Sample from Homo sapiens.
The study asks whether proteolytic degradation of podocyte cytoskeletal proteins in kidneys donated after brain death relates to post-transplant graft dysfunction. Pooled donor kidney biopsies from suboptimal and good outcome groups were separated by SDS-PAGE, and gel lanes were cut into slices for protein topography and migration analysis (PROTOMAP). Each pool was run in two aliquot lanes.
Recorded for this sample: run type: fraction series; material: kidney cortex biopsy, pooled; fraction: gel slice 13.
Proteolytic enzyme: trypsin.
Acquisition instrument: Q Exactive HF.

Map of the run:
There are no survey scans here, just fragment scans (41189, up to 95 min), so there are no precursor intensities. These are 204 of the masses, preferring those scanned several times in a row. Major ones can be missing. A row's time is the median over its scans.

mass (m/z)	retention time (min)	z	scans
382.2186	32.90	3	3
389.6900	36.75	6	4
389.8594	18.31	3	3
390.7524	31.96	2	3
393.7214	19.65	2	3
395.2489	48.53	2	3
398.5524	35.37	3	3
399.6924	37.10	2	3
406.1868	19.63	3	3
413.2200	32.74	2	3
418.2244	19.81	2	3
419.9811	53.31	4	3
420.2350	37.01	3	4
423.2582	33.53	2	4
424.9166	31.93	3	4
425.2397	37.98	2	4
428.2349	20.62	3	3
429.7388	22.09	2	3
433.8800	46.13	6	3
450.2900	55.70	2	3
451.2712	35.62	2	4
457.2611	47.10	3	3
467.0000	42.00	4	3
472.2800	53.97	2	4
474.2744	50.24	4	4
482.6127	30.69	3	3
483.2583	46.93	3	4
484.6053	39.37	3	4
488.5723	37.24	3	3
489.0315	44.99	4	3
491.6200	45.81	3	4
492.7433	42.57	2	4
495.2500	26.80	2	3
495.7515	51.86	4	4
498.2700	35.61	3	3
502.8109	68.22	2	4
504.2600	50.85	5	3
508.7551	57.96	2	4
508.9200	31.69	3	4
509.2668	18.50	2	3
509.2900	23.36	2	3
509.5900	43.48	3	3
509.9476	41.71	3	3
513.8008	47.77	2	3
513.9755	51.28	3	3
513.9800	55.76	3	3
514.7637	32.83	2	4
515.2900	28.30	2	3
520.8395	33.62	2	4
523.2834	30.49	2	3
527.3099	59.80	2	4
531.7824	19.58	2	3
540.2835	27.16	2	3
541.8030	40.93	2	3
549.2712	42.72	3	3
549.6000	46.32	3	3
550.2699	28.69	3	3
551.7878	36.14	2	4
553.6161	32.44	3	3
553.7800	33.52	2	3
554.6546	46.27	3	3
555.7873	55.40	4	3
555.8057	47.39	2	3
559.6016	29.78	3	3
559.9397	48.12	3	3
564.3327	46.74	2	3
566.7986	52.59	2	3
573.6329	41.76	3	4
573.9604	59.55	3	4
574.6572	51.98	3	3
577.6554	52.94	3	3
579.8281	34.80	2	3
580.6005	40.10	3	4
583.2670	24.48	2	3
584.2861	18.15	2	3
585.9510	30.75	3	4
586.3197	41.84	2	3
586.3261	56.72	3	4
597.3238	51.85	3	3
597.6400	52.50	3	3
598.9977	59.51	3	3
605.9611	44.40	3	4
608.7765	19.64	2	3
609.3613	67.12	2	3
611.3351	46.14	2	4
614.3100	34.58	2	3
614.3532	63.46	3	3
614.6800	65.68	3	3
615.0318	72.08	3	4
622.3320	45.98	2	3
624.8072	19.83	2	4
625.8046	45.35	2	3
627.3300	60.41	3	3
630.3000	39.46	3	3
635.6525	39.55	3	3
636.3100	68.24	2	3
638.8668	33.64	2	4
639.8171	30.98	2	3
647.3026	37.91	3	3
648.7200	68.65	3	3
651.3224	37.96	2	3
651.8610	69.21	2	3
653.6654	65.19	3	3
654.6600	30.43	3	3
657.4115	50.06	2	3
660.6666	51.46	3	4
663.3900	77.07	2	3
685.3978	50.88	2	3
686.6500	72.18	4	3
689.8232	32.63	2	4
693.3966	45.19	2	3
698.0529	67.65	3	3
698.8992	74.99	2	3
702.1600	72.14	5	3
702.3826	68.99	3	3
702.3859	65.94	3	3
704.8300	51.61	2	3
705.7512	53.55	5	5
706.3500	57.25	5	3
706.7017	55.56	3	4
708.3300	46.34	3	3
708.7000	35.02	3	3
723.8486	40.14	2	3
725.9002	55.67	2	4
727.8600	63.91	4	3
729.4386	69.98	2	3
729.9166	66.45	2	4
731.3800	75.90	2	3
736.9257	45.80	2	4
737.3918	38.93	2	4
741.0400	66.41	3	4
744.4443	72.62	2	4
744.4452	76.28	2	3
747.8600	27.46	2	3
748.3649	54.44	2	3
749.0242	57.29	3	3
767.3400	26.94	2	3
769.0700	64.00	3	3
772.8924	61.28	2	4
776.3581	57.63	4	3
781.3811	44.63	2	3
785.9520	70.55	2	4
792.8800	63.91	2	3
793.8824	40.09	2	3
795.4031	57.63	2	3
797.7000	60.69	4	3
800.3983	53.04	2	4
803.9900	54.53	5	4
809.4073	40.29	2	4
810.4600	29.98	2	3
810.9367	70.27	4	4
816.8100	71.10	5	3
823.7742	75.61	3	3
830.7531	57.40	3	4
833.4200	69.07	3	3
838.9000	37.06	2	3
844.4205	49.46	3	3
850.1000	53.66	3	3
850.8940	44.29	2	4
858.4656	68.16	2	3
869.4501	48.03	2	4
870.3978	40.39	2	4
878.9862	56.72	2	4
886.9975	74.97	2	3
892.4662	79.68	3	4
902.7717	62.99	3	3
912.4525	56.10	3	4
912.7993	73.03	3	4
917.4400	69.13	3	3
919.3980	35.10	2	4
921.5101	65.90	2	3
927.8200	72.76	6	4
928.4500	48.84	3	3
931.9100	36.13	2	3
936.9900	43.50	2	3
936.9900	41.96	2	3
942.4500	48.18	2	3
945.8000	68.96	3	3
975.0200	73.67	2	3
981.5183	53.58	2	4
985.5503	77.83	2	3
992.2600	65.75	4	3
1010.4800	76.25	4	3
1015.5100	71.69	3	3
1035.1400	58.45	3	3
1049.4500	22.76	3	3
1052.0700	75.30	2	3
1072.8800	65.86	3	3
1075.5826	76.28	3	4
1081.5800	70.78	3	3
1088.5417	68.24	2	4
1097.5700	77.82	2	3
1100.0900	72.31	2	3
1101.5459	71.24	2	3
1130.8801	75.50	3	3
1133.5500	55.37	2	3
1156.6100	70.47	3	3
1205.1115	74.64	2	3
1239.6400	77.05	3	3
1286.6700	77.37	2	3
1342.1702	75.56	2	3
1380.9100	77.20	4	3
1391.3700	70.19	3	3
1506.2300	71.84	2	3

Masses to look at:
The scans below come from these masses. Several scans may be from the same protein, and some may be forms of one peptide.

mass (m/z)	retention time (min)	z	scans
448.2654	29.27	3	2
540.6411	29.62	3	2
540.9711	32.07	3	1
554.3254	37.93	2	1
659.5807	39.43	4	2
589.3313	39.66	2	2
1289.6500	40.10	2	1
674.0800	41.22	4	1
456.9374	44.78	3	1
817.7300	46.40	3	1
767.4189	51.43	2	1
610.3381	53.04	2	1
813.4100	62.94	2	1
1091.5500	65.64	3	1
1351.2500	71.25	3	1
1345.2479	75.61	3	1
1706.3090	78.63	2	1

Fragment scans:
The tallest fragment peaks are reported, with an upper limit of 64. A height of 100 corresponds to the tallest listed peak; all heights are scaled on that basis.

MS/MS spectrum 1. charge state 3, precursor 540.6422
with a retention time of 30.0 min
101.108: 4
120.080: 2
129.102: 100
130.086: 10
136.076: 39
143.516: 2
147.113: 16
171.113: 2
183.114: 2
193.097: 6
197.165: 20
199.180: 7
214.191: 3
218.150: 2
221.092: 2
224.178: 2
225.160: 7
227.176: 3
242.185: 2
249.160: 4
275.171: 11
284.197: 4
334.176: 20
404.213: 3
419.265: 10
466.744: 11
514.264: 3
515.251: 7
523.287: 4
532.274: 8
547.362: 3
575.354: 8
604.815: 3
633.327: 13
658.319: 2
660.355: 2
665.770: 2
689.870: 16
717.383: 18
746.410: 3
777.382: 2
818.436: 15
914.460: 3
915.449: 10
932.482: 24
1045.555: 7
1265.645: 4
Peak identities:
- 147.113: y1+ +K
- 218.150: y2+ +A
- 275.171: y3+ +G
- 404.213: y4+ +E
- 532.274: y5+ +Q
- 717.383: y7+ +GK
- 818.436: y8+ +T
- 932.482: y9+ +N
- 466.744: y9++
- 1045.555: y10+ +I
- 523.287: y10++
- 604.815: y11++ +Y
- 1265.645: y12+ +G
- 633.327: y12++
- 689.870: y13++ +L
- 746.410: y14++ +I
- 242.185: b2+ +KI
- 575.354: b5+ +LGY
- 129.102: y1-H2O+
- 130.086: y1-NH3+
- 514.264: y5-H2O+
- 515.251: y5-NH3+
- 914.460: y9-H2O+
- 915.449: y9-NH3+
- 224.178: b2-H2O+
- 225.160: b2-NH3+
- 101.108: a1+
- 214.191: a2+
- 547.362: a5+
- 171.113: internal LG
- 193.097: internal GY-CO
- 199.180: internal IL-CO
- 221.092: internal GY
- 227.176: internal IL
- 284.197: internal ILG
- 334.176: internal LGY
- 136.076: imm. Y
Matches: {"KILGYINTGKQEGAK": "99%"}

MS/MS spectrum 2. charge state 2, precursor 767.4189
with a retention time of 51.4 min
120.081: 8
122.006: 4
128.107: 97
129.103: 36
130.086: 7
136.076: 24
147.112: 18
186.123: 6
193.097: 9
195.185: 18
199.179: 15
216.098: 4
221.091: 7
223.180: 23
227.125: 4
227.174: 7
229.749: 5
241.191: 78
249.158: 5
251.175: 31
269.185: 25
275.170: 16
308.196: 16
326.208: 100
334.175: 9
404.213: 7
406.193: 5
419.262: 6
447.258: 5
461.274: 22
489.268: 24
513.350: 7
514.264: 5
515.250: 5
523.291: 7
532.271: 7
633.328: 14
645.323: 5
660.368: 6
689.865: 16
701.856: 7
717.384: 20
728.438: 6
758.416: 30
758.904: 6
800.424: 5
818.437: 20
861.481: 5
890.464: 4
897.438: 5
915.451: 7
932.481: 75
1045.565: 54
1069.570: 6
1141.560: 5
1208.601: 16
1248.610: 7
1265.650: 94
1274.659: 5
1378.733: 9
Compared with scan 1, the neutral mass is about 86.08 Da lighter. Recurring here: that scan's y7+, y8+, y9+, y10+, y10++, y12+, y12++ and y13++. Shifted by that mass: that scan's b5+ to 489.268 (b4+ here).
Peak identities:
- 147.112: y1+ +K
- 275.170: y3+ +GA
- 404.213: y4+ +E
- 532.271: y5+ +Q
- 660.368: y6+ +K
- 717.384: y7+ +G
- 818.437: y8+ +T
- 932.481: y9+ +N
- 1045.565: y10+ +I
- 523.291: y10++
- 1265.650: y12+ +GY
- 633.328: y12++
- 1378.733: y13+ +L
- 689.865: y13++
- 269.185: b2+ +(ac)-IL
- 326.208: b3+ +G
- 489.268: b4+ +Y
- 129.103: y1-H2O+
- 130.086: y1-NH3+
- 514.264: y5-H2O+
- 515.250: y5-NH3+
- 915.451: y9-NH3+
- 1248.610: y12-NH3+
- 251.175: b2-H2O+
- 308.196: b3-H2O+
- 800.424: b7-NH3+
- 128.107: a1+
- 241.191: a2+
- 461.274: a4+
- 758.416: p-H2O++
- 758.904: p-NH3++
- 186.123: internal GK
- 193.097: internal GY-CO
- 216.098: internal NT
- 221.091: internal GY
- 334.175: internal LGY
- 447.258: internal LGYI
- 136.076: imm. Y
Matches: {"(ac)-ILGYINTGKQEGAK": "85%"}

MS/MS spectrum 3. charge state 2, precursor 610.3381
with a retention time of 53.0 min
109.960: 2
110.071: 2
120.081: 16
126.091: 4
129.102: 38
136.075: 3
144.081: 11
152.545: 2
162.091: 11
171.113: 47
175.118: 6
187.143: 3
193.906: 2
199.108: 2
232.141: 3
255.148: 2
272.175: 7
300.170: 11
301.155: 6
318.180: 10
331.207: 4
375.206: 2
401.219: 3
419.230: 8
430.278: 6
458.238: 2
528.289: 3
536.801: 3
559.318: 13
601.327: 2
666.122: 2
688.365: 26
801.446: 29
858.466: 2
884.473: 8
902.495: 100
Peak identities:
- 175.118: y1+ +R
- 232.141: y2+ +G
- 331.207: y3+ +V
- 430.278: y4+ +V
- 559.318: y5+ +E
- 688.365: y6+ +E
- 801.446: y7+ +I
- 401.219: y7++
- 902.495: y8+ +T
- 536.801: y9++ +K(ac)
- 318.180: b2+ +FK(ac)
- 419.230: b3+ +T
- 884.473: y8-H2O+
- 528.289: y9-NH3++
- 300.170: b2-H2O+
- 301.155: b2-NH3+
- 601.327: p-H2O++
- 120.081: imm. F
- 126.091: imm. K(ac)-NH3
Matches: {"FK(ac)TIEEVVGR": "50%", "(ac)-FKTIEEVVGR": "35%"}
The doubt is over which residue is modified.

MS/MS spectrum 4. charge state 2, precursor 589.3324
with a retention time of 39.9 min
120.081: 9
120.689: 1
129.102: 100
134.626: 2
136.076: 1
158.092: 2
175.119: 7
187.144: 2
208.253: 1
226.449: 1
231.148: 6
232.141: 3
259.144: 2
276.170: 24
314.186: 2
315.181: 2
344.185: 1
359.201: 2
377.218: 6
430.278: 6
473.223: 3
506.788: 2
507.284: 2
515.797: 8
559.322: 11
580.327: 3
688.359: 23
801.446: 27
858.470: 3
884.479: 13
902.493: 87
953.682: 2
Peak identities:
- 175.119: y1+ +R
- 232.141: y2+ +G
- 430.278: y4+ +VV
- 559.322: y5+ +E
- 688.359: y6+ +E
- 801.446: y7+ +I
- 902.493: y8+ +T
- 515.797: y9++ +K
- 276.170: b2+ +FK
- 377.218: b3+ +T
- 158.092: y1-NH3+
- 884.479: y8-H2O+
- 506.788: y9-H2O++
- 507.284: y9-NH3++
- 259.144: b2-NH3+
- 580.327: p-H2O++
- 473.223: internal TIEE
- 120.081: imm. F
Matches: {"FKTIEEVVGR": "99%"}

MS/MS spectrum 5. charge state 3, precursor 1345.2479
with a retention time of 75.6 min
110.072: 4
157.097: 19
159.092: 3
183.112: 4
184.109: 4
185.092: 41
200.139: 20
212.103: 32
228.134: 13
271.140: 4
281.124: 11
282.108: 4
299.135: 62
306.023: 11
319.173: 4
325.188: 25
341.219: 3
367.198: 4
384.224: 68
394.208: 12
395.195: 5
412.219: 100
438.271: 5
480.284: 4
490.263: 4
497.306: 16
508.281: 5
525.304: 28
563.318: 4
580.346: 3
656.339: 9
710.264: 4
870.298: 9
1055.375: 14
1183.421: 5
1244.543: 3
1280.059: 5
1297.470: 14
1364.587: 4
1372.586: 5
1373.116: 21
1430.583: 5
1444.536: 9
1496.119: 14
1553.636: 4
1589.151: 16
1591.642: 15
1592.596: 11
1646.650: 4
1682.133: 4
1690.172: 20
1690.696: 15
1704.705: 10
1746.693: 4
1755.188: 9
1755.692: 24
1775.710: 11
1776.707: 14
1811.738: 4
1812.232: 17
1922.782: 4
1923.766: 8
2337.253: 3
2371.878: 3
Peak identities:
- 319.173: y3+ +GSR
- 710.264: y6+ +C(cam)C(cam)A
- 870.298: y7+ +C(cam)
- 1055.375: y9+ +GQ
- 1183.421: y10+ +Q
- 1297.470: y11+ +N
- 1444.536: y12+ +F
- 1591.642: y13+ +F
- 1704.705: y14+ +L
- 1775.710: y15+ +A
- 1922.782: y16+ +F
- 1372.586: y23++
- 1755.188: y30++
- 1811.738: y31++ +I
- 185.092: b2+ +SP
- 299.135: b3+ +N
- 412.219: b4+ +I
- 525.304: b5+ +I
- 656.339: b6+ +M
- 1746.693: y30-NH3++
- 281.124: b3-H2O+
- 282.108: b3-NH3+
- 394.208: b4-H2O+
- 395.195: b4-NH3+
- 508.281: b5-NH3+
- 157.097: a2+
- 271.140: a3+
- 384.224: a4+
- 497.306: a5+
- 184.109: internal PN-CO
- 200.139: internal NI-CO
- 212.103: internal PN
- 228.134: internal NI
- 325.188: internal PNI
- 438.271: internal PNII
- 110.072: imm. H
- 159.092: imm. W
- 1755.692: y30++ isotope
- 1776.707: y15+ isotope
Matches: {"SPNIIMSDADMDWAVEQAHFALFFNQGQC(cam)C(cam)C(cam)AGSR": "99%"}

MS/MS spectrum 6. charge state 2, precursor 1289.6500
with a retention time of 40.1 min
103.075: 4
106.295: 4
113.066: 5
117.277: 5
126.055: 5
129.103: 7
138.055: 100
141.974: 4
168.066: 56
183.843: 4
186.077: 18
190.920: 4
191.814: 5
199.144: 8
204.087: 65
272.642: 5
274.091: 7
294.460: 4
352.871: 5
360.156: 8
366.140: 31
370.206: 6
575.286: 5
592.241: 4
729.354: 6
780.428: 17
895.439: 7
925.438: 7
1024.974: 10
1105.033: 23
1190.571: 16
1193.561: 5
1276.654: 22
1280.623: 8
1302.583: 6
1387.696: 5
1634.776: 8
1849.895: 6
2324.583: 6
Peak identities:
- 780.428: y6+
- 895.439: y7+ +D
- 1276.654: y11+
- 1634.776: y14+ +TEQ
- 1849.895: y16+ +SK
- 1105.033: y19++ +PFD
- 1190.571: y21++ +GN
- 199.144: b2+ +VV
- 370.206: b4+ +GN
- 729.354: b7+ +PFD
- 129.103: y1-H2O+
- 1387.696: y12-NH3+
- 1280.623: p-H2O++
- 360.156: internal PFD
Matches: {"VVGNPFDSKTEQGPQVDETQFKK": "90%"}

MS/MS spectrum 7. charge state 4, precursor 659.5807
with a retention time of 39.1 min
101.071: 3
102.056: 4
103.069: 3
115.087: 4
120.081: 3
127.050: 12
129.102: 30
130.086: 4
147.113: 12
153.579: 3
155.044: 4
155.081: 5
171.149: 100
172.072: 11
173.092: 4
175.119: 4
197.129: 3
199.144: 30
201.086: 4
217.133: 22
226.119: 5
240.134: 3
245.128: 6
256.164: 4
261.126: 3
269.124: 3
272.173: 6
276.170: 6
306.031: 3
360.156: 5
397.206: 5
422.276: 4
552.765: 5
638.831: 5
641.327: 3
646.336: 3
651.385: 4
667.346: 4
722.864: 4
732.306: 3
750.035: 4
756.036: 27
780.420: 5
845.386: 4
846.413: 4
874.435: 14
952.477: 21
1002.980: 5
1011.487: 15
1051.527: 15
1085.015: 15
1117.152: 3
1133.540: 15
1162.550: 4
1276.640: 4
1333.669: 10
Compared with scan 6, the neutral mass is about 57.01 Da heavier. The peaks in common include scan 6's b2+ and y6+. Moved by the same mass, divided by the ion's charge: scan 6's y11+ to 1333.669, y19++ to 1133.540.
Peak identities:
- 147.113: y1+ +K
- 422.276: y3+ +FK
- 651.385: y5+ +TQ
- 780.420: y6+ +E
- 952.477: y7+ +D(cam)
- 1051.527: y8+ +V
- 1276.640: y10+ +PQ
- 638.831: y10++
- 1333.669: y11+ +G
- 667.346: y11++
- 846.413: y14++ +TEQ
- 1011.487: y17++ +DSK
- 1085.015: y18++ +F
- 1133.540: y19++ +P
- 756.036: y19+++
- 199.144: b2+ +VV
- 256.164: b3+ +G
- 129.102: y1-H2O+
- 130.086: y1-NH3+
- 722.864: y12-NH3++
- 1002.980: y17-NH3++
- 171.149: a2+
- 155.081: internal GP
- 172.072: internal GN
- 217.133: internal PF-CO
- 226.119: internal PQ
- 245.128: internal PF
- 269.124: internal GNP
- 276.170: internal FK
- 360.156: internal PFD
- 101.071: imm. Q
- 102.056: imm. E
- 120.081: imm. F
Matches: {"VVGNPFDSKTEQGPQVD(cam)ETQFKK": "85%"}

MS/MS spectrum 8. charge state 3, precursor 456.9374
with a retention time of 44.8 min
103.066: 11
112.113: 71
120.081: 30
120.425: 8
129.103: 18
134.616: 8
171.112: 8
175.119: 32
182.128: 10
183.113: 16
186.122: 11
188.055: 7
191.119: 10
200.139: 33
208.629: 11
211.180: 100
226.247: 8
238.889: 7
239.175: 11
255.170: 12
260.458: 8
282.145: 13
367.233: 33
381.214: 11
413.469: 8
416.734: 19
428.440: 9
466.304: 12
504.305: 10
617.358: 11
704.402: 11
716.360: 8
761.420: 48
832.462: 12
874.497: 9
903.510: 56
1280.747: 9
Peak identities:
- 175.119: y1+ +R
- 704.402: y6+
- 761.420: y7+ +G
- 381.214: y7++
- 832.462: y8+ +A
- 416.734: y8++
- 903.510: y9+ +A
- 239.175: b2+ +(+26)-VI
- 367.233: b3+ +Q
- 466.304: b4+ +V
- 200.139: y3-NH3++
- 211.180: a2+
- 171.112: internal VA
Matches: {"(+26)-VIQVAAGSSNLKR": "85%"}

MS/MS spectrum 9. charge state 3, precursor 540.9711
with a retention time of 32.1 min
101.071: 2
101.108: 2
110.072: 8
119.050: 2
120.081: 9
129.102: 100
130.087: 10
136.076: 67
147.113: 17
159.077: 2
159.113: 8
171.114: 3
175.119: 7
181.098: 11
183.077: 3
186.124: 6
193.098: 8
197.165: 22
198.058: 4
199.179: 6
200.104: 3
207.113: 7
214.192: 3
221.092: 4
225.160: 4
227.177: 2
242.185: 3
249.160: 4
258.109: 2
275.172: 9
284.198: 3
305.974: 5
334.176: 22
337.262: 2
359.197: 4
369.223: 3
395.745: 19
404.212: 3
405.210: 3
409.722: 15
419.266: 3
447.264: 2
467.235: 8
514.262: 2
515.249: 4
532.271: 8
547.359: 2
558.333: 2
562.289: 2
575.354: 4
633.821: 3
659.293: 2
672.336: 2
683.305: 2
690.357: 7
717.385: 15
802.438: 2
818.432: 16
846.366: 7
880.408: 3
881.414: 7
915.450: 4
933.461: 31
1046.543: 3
Compared with scan 1, the neutral mass is about 0.99 Da heavier. Shared peaks include that scan's b2+, b5+, y1+, y3+, y4+, y5+, y7+ and y8+. Shifted by that mass, divided by the ion's charge: that scan's y9+ to 933.461, y9++ to 467.235, y10+ to 1046.543, y12++ to 633.821, y13++ to 690.357.
Peak identities:
- 147.113: y1+ +K
- 275.172: y3+ +GA
- 404.212: y4+ +E
- 532.271: y5+ +Q
- 717.385: y7+ +GK
- 359.197: y7++
- 818.432: y8+ +T
- 409.722: y8++
- 933.461: y9+ +N(deam)
- 467.235: y9++
- 1046.543: y10+ +I
- 633.821: y12++ +GY
- 690.357: y13++ +L
- 242.185: b2+ +KI
- 575.354: b5+ +LGY
- 129.102: y1-H2O+
- 130.087: y1-NH3+
- 514.262: y5-H2O+
- 515.249: y5-NH3+
- 915.450: y9-H2O+
- 225.160: b2-NH3+
- 337.262: b3-H2O+
- 558.333: b5-NH3+
- 101.108: a1+
- 214.192: a2+
- 547.359: a5+
- 159.077: internal TG
- 171.114: internal LG
- 186.124: internal GK
- 193.098: internal GY-CO
- 199.179: internal IL-CO
- 221.092: internal GY
- 227.177: internal IL
- 258.109: internal QE
- 284.198: internal ILG
- 334.176: internal LGY
- 101.071: imm. Q
- 136.076: imm. Y
Matches: {"KILGYIN(deam)TGKQEGAK": "99%"}

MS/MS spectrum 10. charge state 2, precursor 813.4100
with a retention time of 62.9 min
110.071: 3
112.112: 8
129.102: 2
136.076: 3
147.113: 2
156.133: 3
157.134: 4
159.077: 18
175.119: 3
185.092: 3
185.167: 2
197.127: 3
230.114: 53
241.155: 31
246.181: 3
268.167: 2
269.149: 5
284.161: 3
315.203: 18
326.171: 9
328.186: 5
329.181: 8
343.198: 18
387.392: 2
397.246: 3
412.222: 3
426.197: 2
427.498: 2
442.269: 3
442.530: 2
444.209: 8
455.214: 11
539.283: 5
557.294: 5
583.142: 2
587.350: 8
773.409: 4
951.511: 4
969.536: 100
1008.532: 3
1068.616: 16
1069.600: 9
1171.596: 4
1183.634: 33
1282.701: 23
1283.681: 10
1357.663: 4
Peak identities:
- 147.113: y1+ +K
- 246.181: y2+ +V
- 951.511: y8+
- 1008.532: y9+ +G
- 1171.596: y10+ +Y
- 1357.663: y12+ +GE
- 269.149: b2+ +(+26)-EL
- 326.171: b3+ +G
- 455.214: b4+ +E
- 129.102: y1-H2O+
- 241.155: a2+
- 136.076: imm. Y
Matches: {"(+26)-ELGEYGLQAYTEVK": "75%"}

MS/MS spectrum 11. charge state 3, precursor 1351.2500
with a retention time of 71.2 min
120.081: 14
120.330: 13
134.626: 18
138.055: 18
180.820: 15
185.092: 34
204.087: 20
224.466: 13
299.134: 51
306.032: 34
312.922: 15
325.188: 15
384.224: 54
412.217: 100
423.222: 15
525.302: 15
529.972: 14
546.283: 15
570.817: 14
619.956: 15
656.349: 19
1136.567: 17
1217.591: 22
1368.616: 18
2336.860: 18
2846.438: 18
Peak identities:
- 185.092: b2+ +SP
- 299.134: b3+ +N
- 412.217: b4+ +I
- 525.302: b5+ +I
- 1368.616: b24-NH3++
- 384.224: a4+
- 325.188: internal PNI
- 120.081: imm. F
Matches: {"SPNIIMSDADM(ox)DWAVEQAHFALFFNQGQC(cam)C(cam)C(cam)AGSR as its M+2 isotope": "35%", "SPNIIM(ox)SDADMDWAVEQAHFALFFNQGQC(cam)C(cam)C(cam)AGSR as its M+2 isotope": "10%", "SPNIIMSDADMDW(ox)AVEQAHFALFFNQGQC(cam)C(cam)C(cam)AGSR as its M+2 isotope": "5%"}
The doubt is over which residue is modified.

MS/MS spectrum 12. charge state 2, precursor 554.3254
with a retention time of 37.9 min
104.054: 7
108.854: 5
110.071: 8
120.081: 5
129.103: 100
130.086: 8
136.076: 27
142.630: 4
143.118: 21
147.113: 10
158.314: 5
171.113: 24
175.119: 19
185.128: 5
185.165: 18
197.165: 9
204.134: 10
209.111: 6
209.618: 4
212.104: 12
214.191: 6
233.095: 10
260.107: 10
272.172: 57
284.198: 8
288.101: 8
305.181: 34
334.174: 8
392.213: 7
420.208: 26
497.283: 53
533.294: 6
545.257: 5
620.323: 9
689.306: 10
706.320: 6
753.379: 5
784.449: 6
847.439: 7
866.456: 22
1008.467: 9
Relative to scan 9, the neutral mass is about 513.26 Da lighter. Recurring here: scan 9's y1+. Moved by the same mass: that scan's y7+ to 204.134 (y2+ here), y8+ to 305.181 (y3+ here), y9+ to 420.208 (y4+ here), y10+ to 533.294 (y5+ here).
Peak identities:
- 147.113: y1+ +K
- 204.134: y2+ +G
- 305.181: y3+ +T
- 420.208: y4+ +N(deam)
- 533.294: y5+ +I
- 753.379: y7+ +GY
- 866.456: y8+ +L
- 129.103: y1-H2O+
- 130.086: y1-NH3+
- 214.191: a2+
- 284.198: internal ILG
- 334.174: internal LGY
- 136.076: imm. Y
Matches: {"KILGYIN(deam)TGK": "99%"}

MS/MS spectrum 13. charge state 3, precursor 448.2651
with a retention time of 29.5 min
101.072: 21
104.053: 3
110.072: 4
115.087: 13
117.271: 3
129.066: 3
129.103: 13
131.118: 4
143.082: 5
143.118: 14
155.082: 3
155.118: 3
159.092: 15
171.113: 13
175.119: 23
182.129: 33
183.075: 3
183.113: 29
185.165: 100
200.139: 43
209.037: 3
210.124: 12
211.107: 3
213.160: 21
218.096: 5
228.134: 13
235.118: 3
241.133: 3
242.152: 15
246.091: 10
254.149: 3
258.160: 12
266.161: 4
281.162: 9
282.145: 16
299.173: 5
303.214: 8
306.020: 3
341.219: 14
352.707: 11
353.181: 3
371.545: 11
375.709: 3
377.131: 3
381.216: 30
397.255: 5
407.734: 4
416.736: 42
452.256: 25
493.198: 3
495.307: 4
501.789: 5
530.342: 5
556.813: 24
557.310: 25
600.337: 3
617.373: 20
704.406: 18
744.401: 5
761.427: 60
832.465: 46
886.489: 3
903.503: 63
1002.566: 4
Relative to scan 8, this peptide measures about 26.02 Da lighter. Shared peaks include that scan's y1+, y6+, y7+, y7++, y8+, y8++ and y9+. Moved by the same mass: scan 8's b2+ to 213.160, b3+ to 341.219.
Peak identities:
- 175.119: y1+ +R
- 303.214: y2+ +K
- 530.342: y4+ +NL
- 617.373: y5+ +S
- 704.406: y6+ +S
- 352.707: y6++
- 761.427: y7+ +G
- 381.216: y7++
- 832.465: y8+ +A
- 416.736: y8++
- 903.503: y9+ +A
- 452.256: y9++
- 1002.566: y10+ +V
- 501.789: y10++
- 213.160: b2+ +VI
- 341.219: b3+ +Q
- 200.139: y3-NH3++
- 744.401: y7-NH3+
- 407.734: y8-H2O++
- 556.813: y11-H2O++
- 557.310: y11-NH3++
- 185.165: a2+
- 115.087: internal AA-CO
- 129.066: internal AG
- 143.082: internal AA
- 143.118: internal VA-CO
- 171.113: internal VA
- 228.134: internal QV
- 242.152: internal IQ
- 299.173: internal QVA
- 101.072: imm. Q
Matches: {"VIQVAAGSSNLKR": "99%"}

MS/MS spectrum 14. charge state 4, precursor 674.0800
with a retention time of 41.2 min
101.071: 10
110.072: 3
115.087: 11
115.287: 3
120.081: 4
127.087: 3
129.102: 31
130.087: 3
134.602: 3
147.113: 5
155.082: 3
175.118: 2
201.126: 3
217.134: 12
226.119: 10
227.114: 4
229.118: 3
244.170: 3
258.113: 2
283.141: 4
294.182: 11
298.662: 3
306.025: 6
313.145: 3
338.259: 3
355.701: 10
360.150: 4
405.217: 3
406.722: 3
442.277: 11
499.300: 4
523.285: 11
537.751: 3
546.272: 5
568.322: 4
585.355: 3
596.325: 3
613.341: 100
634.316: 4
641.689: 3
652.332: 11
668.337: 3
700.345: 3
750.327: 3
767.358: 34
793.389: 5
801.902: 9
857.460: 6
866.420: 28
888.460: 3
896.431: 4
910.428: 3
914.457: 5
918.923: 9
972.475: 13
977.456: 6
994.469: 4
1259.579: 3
Peak identities:
- 147.113: y1+ +K
- 294.182: y2+ +F
- 523.285: y4+ +TQ
- 652.332: y5+ +E
- 767.358: y6+ +D
- 866.420: y7+ +V
- 994.469: y8+ +Q
- 546.272: y9++ +P
- 918.923: y16++
- 442.277: b4+
- 499.300: b5+ +G
- 613.341: b6+ +N
- 355.701: b7++ +P
- 857.460: b8+ +F
- 972.475: b9+ +D
- 801.902: b15++
- 914.457: b17++ +PQ
- 129.102: y1-H2O+
- 130.087: y1-NH3+
- 405.217: y3-NH3+
- 634.316: y5-H2O+
- 750.327: y6-NH3+
- 977.456: y8-NH3+
- 537.751: y9-NH3++
- 1259.579: y11-NH3+
- 910.428: y16-NH3++
- 227.114: b2-NH3+
- 596.325: b6-NH3+
- 298.662: b6-NH3++
- 700.345: b13-H2O++
- 793.389: b15-NH3++
- 127.087: internal GP-CO
- 155.082: internal GP
- 226.119: internal PQ
- 283.141: internal QGP
- 101.071: imm. Q
- 120.081: imm. F
Matches: {"SRVVGNPFDSKTEQGPQVDETQFK": "90%"}

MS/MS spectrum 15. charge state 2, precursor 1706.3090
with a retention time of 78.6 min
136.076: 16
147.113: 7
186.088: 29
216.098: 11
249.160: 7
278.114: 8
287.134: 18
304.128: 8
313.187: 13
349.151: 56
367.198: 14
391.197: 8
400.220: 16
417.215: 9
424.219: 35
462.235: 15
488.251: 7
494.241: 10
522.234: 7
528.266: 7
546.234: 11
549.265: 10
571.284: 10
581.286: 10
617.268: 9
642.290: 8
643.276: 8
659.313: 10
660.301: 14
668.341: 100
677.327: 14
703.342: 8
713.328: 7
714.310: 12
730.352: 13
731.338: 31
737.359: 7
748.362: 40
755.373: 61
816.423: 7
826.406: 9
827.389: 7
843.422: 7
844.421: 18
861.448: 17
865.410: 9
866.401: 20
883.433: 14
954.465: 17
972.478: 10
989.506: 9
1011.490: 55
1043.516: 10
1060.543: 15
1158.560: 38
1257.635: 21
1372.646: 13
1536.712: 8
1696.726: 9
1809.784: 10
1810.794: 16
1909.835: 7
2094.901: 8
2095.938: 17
Peak identities:
- 147.113: y1+ +K
- 367.198: y3+ +GY
- 424.219: y4+ +G
- 571.284: y5+ +F
- 668.341: y6+ +P
- 755.373: y7+ +S
- 883.433: y8+ +Q
- 954.465: y9+ +A
- 1011.490: y10+ +G
- 1158.560: y11+ +F
- 1257.635: y12+ +V
- 1372.646: y13+ +D
- 1809.784: y16+ +NC(cam)Y
- 186.088: b2+ +AN
- 349.151: b3+ +Y
- 462.235: b4+ +L
- 549.265: b5+ +S
- 677.327: b6+ +Q
- 748.362: b7+ +A
- 861.448: b8+ +L
- 989.506: b9+ +Q
- 1060.543: b10+ +A
- 737.359: y7-H2O+
- 866.401: y8-NH3+
- 659.313: b6-H2O+
- 660.301: b6-NH3+
- 730.352: b7-H2O+
- 731.338: b7-NH3+
- 844.421: b8-NH3+
- 972.478: b9-NH3+
- 1043.516: b10-NH3+
- 216.098: internal SQ
- 278.114: internal NY
- 287.134: internal SQA
- 313.187: internal QAL
- 391.197: internal NYL
- 400.220: internal LSQA
- 522.234: internal PFGGY
- 136.076: imm. Y
- 1810.794: y16+ isotope
Matches: {"ANYLSQALQAGTVWVNC(cam)YDVFGAQSPFGGYK": "99%"}

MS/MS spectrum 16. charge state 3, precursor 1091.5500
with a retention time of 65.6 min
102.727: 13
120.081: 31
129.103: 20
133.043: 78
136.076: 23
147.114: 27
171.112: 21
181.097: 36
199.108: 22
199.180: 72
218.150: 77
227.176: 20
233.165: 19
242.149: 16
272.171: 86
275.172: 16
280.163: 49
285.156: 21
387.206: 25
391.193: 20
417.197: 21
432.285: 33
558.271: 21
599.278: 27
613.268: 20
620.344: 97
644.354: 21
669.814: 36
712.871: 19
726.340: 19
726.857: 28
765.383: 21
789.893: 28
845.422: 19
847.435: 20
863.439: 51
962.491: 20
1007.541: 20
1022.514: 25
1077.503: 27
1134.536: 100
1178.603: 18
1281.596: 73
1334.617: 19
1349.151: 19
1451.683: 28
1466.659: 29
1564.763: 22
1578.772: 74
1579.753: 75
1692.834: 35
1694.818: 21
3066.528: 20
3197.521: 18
Peak identities:
- 147.114: y1+ +K
- 218.150: y2+ +A
- 432.285: y4+ +TI
- 620.344: y6+ +GM
- 863.439: y8+ +QD
- 962.491: y9+ +V
- 1134.536: y11+ +GD
- 1281.596: y12+ +F
- 1578.772: y15+ +PTV
- 789.893: y15++
- 227.176: b2+ +LL
- 387.206: b3+ +C(cam)
- 558.271: b6+ +GGG
- 1451.683: b14+
- 1564.763: b15+ +I
- 1692.834: b16+ +Q
- 129.103: y1-H2O+
- 845.422: y8-H2O+
- 199.180: a2+
- 171.112: internal GI
- 181.097: internal PT-H2O
- 199.108: internal PT
- 242.149: internal IQ
- 285.156: internal GGGI
- 120.081: imm. F
- 133.043: imm. C(cam)
- 136.076: imm. Y
Matches: {"LLC(cam)GGGIAADRGYFIQPTVFGDVQDGMTIAK as its M+2 isotope": "85%"}

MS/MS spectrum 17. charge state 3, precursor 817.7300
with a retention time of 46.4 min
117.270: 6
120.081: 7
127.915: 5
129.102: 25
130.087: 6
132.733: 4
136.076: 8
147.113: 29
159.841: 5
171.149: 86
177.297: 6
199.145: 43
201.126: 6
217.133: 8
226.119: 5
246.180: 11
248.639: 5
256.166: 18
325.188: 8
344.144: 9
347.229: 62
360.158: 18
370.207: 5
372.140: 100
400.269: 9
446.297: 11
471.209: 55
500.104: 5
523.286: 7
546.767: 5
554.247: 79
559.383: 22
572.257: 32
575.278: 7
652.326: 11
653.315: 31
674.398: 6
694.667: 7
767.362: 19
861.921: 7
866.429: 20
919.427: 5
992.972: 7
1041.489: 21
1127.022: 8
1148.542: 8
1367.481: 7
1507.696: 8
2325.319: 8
Relative to scan 6, the neutral mass is about 127.12 Da lighter. Shared peaks include scan 6's b2+ and b4+. Shifted by that mass, divided by the ion's charge: that scan's y19++ to 1041.489 (y18++ here), y21++ to 1127.022 (y20++ here).
Peak identities:
- 147.113: y1+ +K
- 523.286: y4+ +TQF
- 652.326: y5+ +E
- 767.362: y6+ +D
- 866.429: y7+ +V
- 546.767: y9++ +PQ(deam)
- 575.278: y10++ +G
- 1507.696: y13+ +TEQ
- 861.921: y15++ +SK
- 919.427: y16++ +D
- 992.972: y17++ +F
- 1041.489: y18++ +P
- 1127.022: y20++ +GN
- 199.145: b2+ +VV
- 256.166: b3+ +G
- 370.207: b4+ +N
- 129.102: y1-H2O+
- 130.087: y1-NH3+
- 171.149: a2+
- 344.144: internal Q(deam)VD
- 360.158: internal PFD
- 120.081: imm. F
Matches: {"VVGNPFDSKTEQGPQ(deam)VDETQFK": "75%", "VVGNPFDSKTEQ(deam)GPQVDETQFK": "20%"}
The doubt is over which residue is modified.

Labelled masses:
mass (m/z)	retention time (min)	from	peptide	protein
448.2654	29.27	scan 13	VIQVAAGSSNLKR	ALDH2
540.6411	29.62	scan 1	KILGYINTGKQEGAK	ALDH2
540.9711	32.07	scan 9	KILGYIN(deam)TGKQEGAK	ALDH2
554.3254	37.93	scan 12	KILGYIN(deam)TGK	ALDH2
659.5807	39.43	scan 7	VVGNPFDSKTEQGPQVD(cam)ETQFKK	ALDH2
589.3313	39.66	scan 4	FKTIEEVVGR	ALDH2
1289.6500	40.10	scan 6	VVGNPFDSKTEQGPQVDETQFKK	ALDH2
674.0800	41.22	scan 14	SRVVGNPFDSKTEQGPQVDETQFK	ALDH2
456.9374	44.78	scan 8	(+26)-VIQVAAGSSNLKR	ALDH2
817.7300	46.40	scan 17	VVGNPFDSKTEQGPQ(deam)VDETQFK (site uncertain)	ALDH2
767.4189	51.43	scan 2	(ac)-ILGYINTGKQEGAK	ALDH2
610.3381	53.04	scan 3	FK(ac)TIEEVVGR (site uncertain)	ALDH2
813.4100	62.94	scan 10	(+26)-ELGEYGLQAYTEVK (uncertain)	ALDH2, if the peptide is right
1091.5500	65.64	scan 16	LLC(cam)GGGIAADRGYFIQPTVFGDVQDGMTIAK as its M+2 isotope	ALDH2
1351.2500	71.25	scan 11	SPNIIMSDADM(ox)DWAVEQAHFALFFNQGQC(cam)C(cam)C(cam)AGSR as its M+2 isotope (only a guess)	ALDH2, if the peptide is right
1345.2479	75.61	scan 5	SPNIIMSDADMDWAVEQAHFALFFNQGQC(cam)C(cam)C(cam)AGSR	ALDH2
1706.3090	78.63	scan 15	ANYLSQALQAGTVWVNC(cam)YDVFGAQSPFGGYK	ALDH2

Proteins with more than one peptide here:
- Scans 1, 2, 3, 4, 5, 6, 7, 8, 9, 12, 13, 14, 15, 16 and 17: 11 peptides of Aldehyde dehydrogenase, mitochondrial (ALDH2, P05091). These scans cover residues 269-281, 290-324, 345-414, 427-436 and 456-486 of its 517 residues. Scans 10 and 11 may belong here too.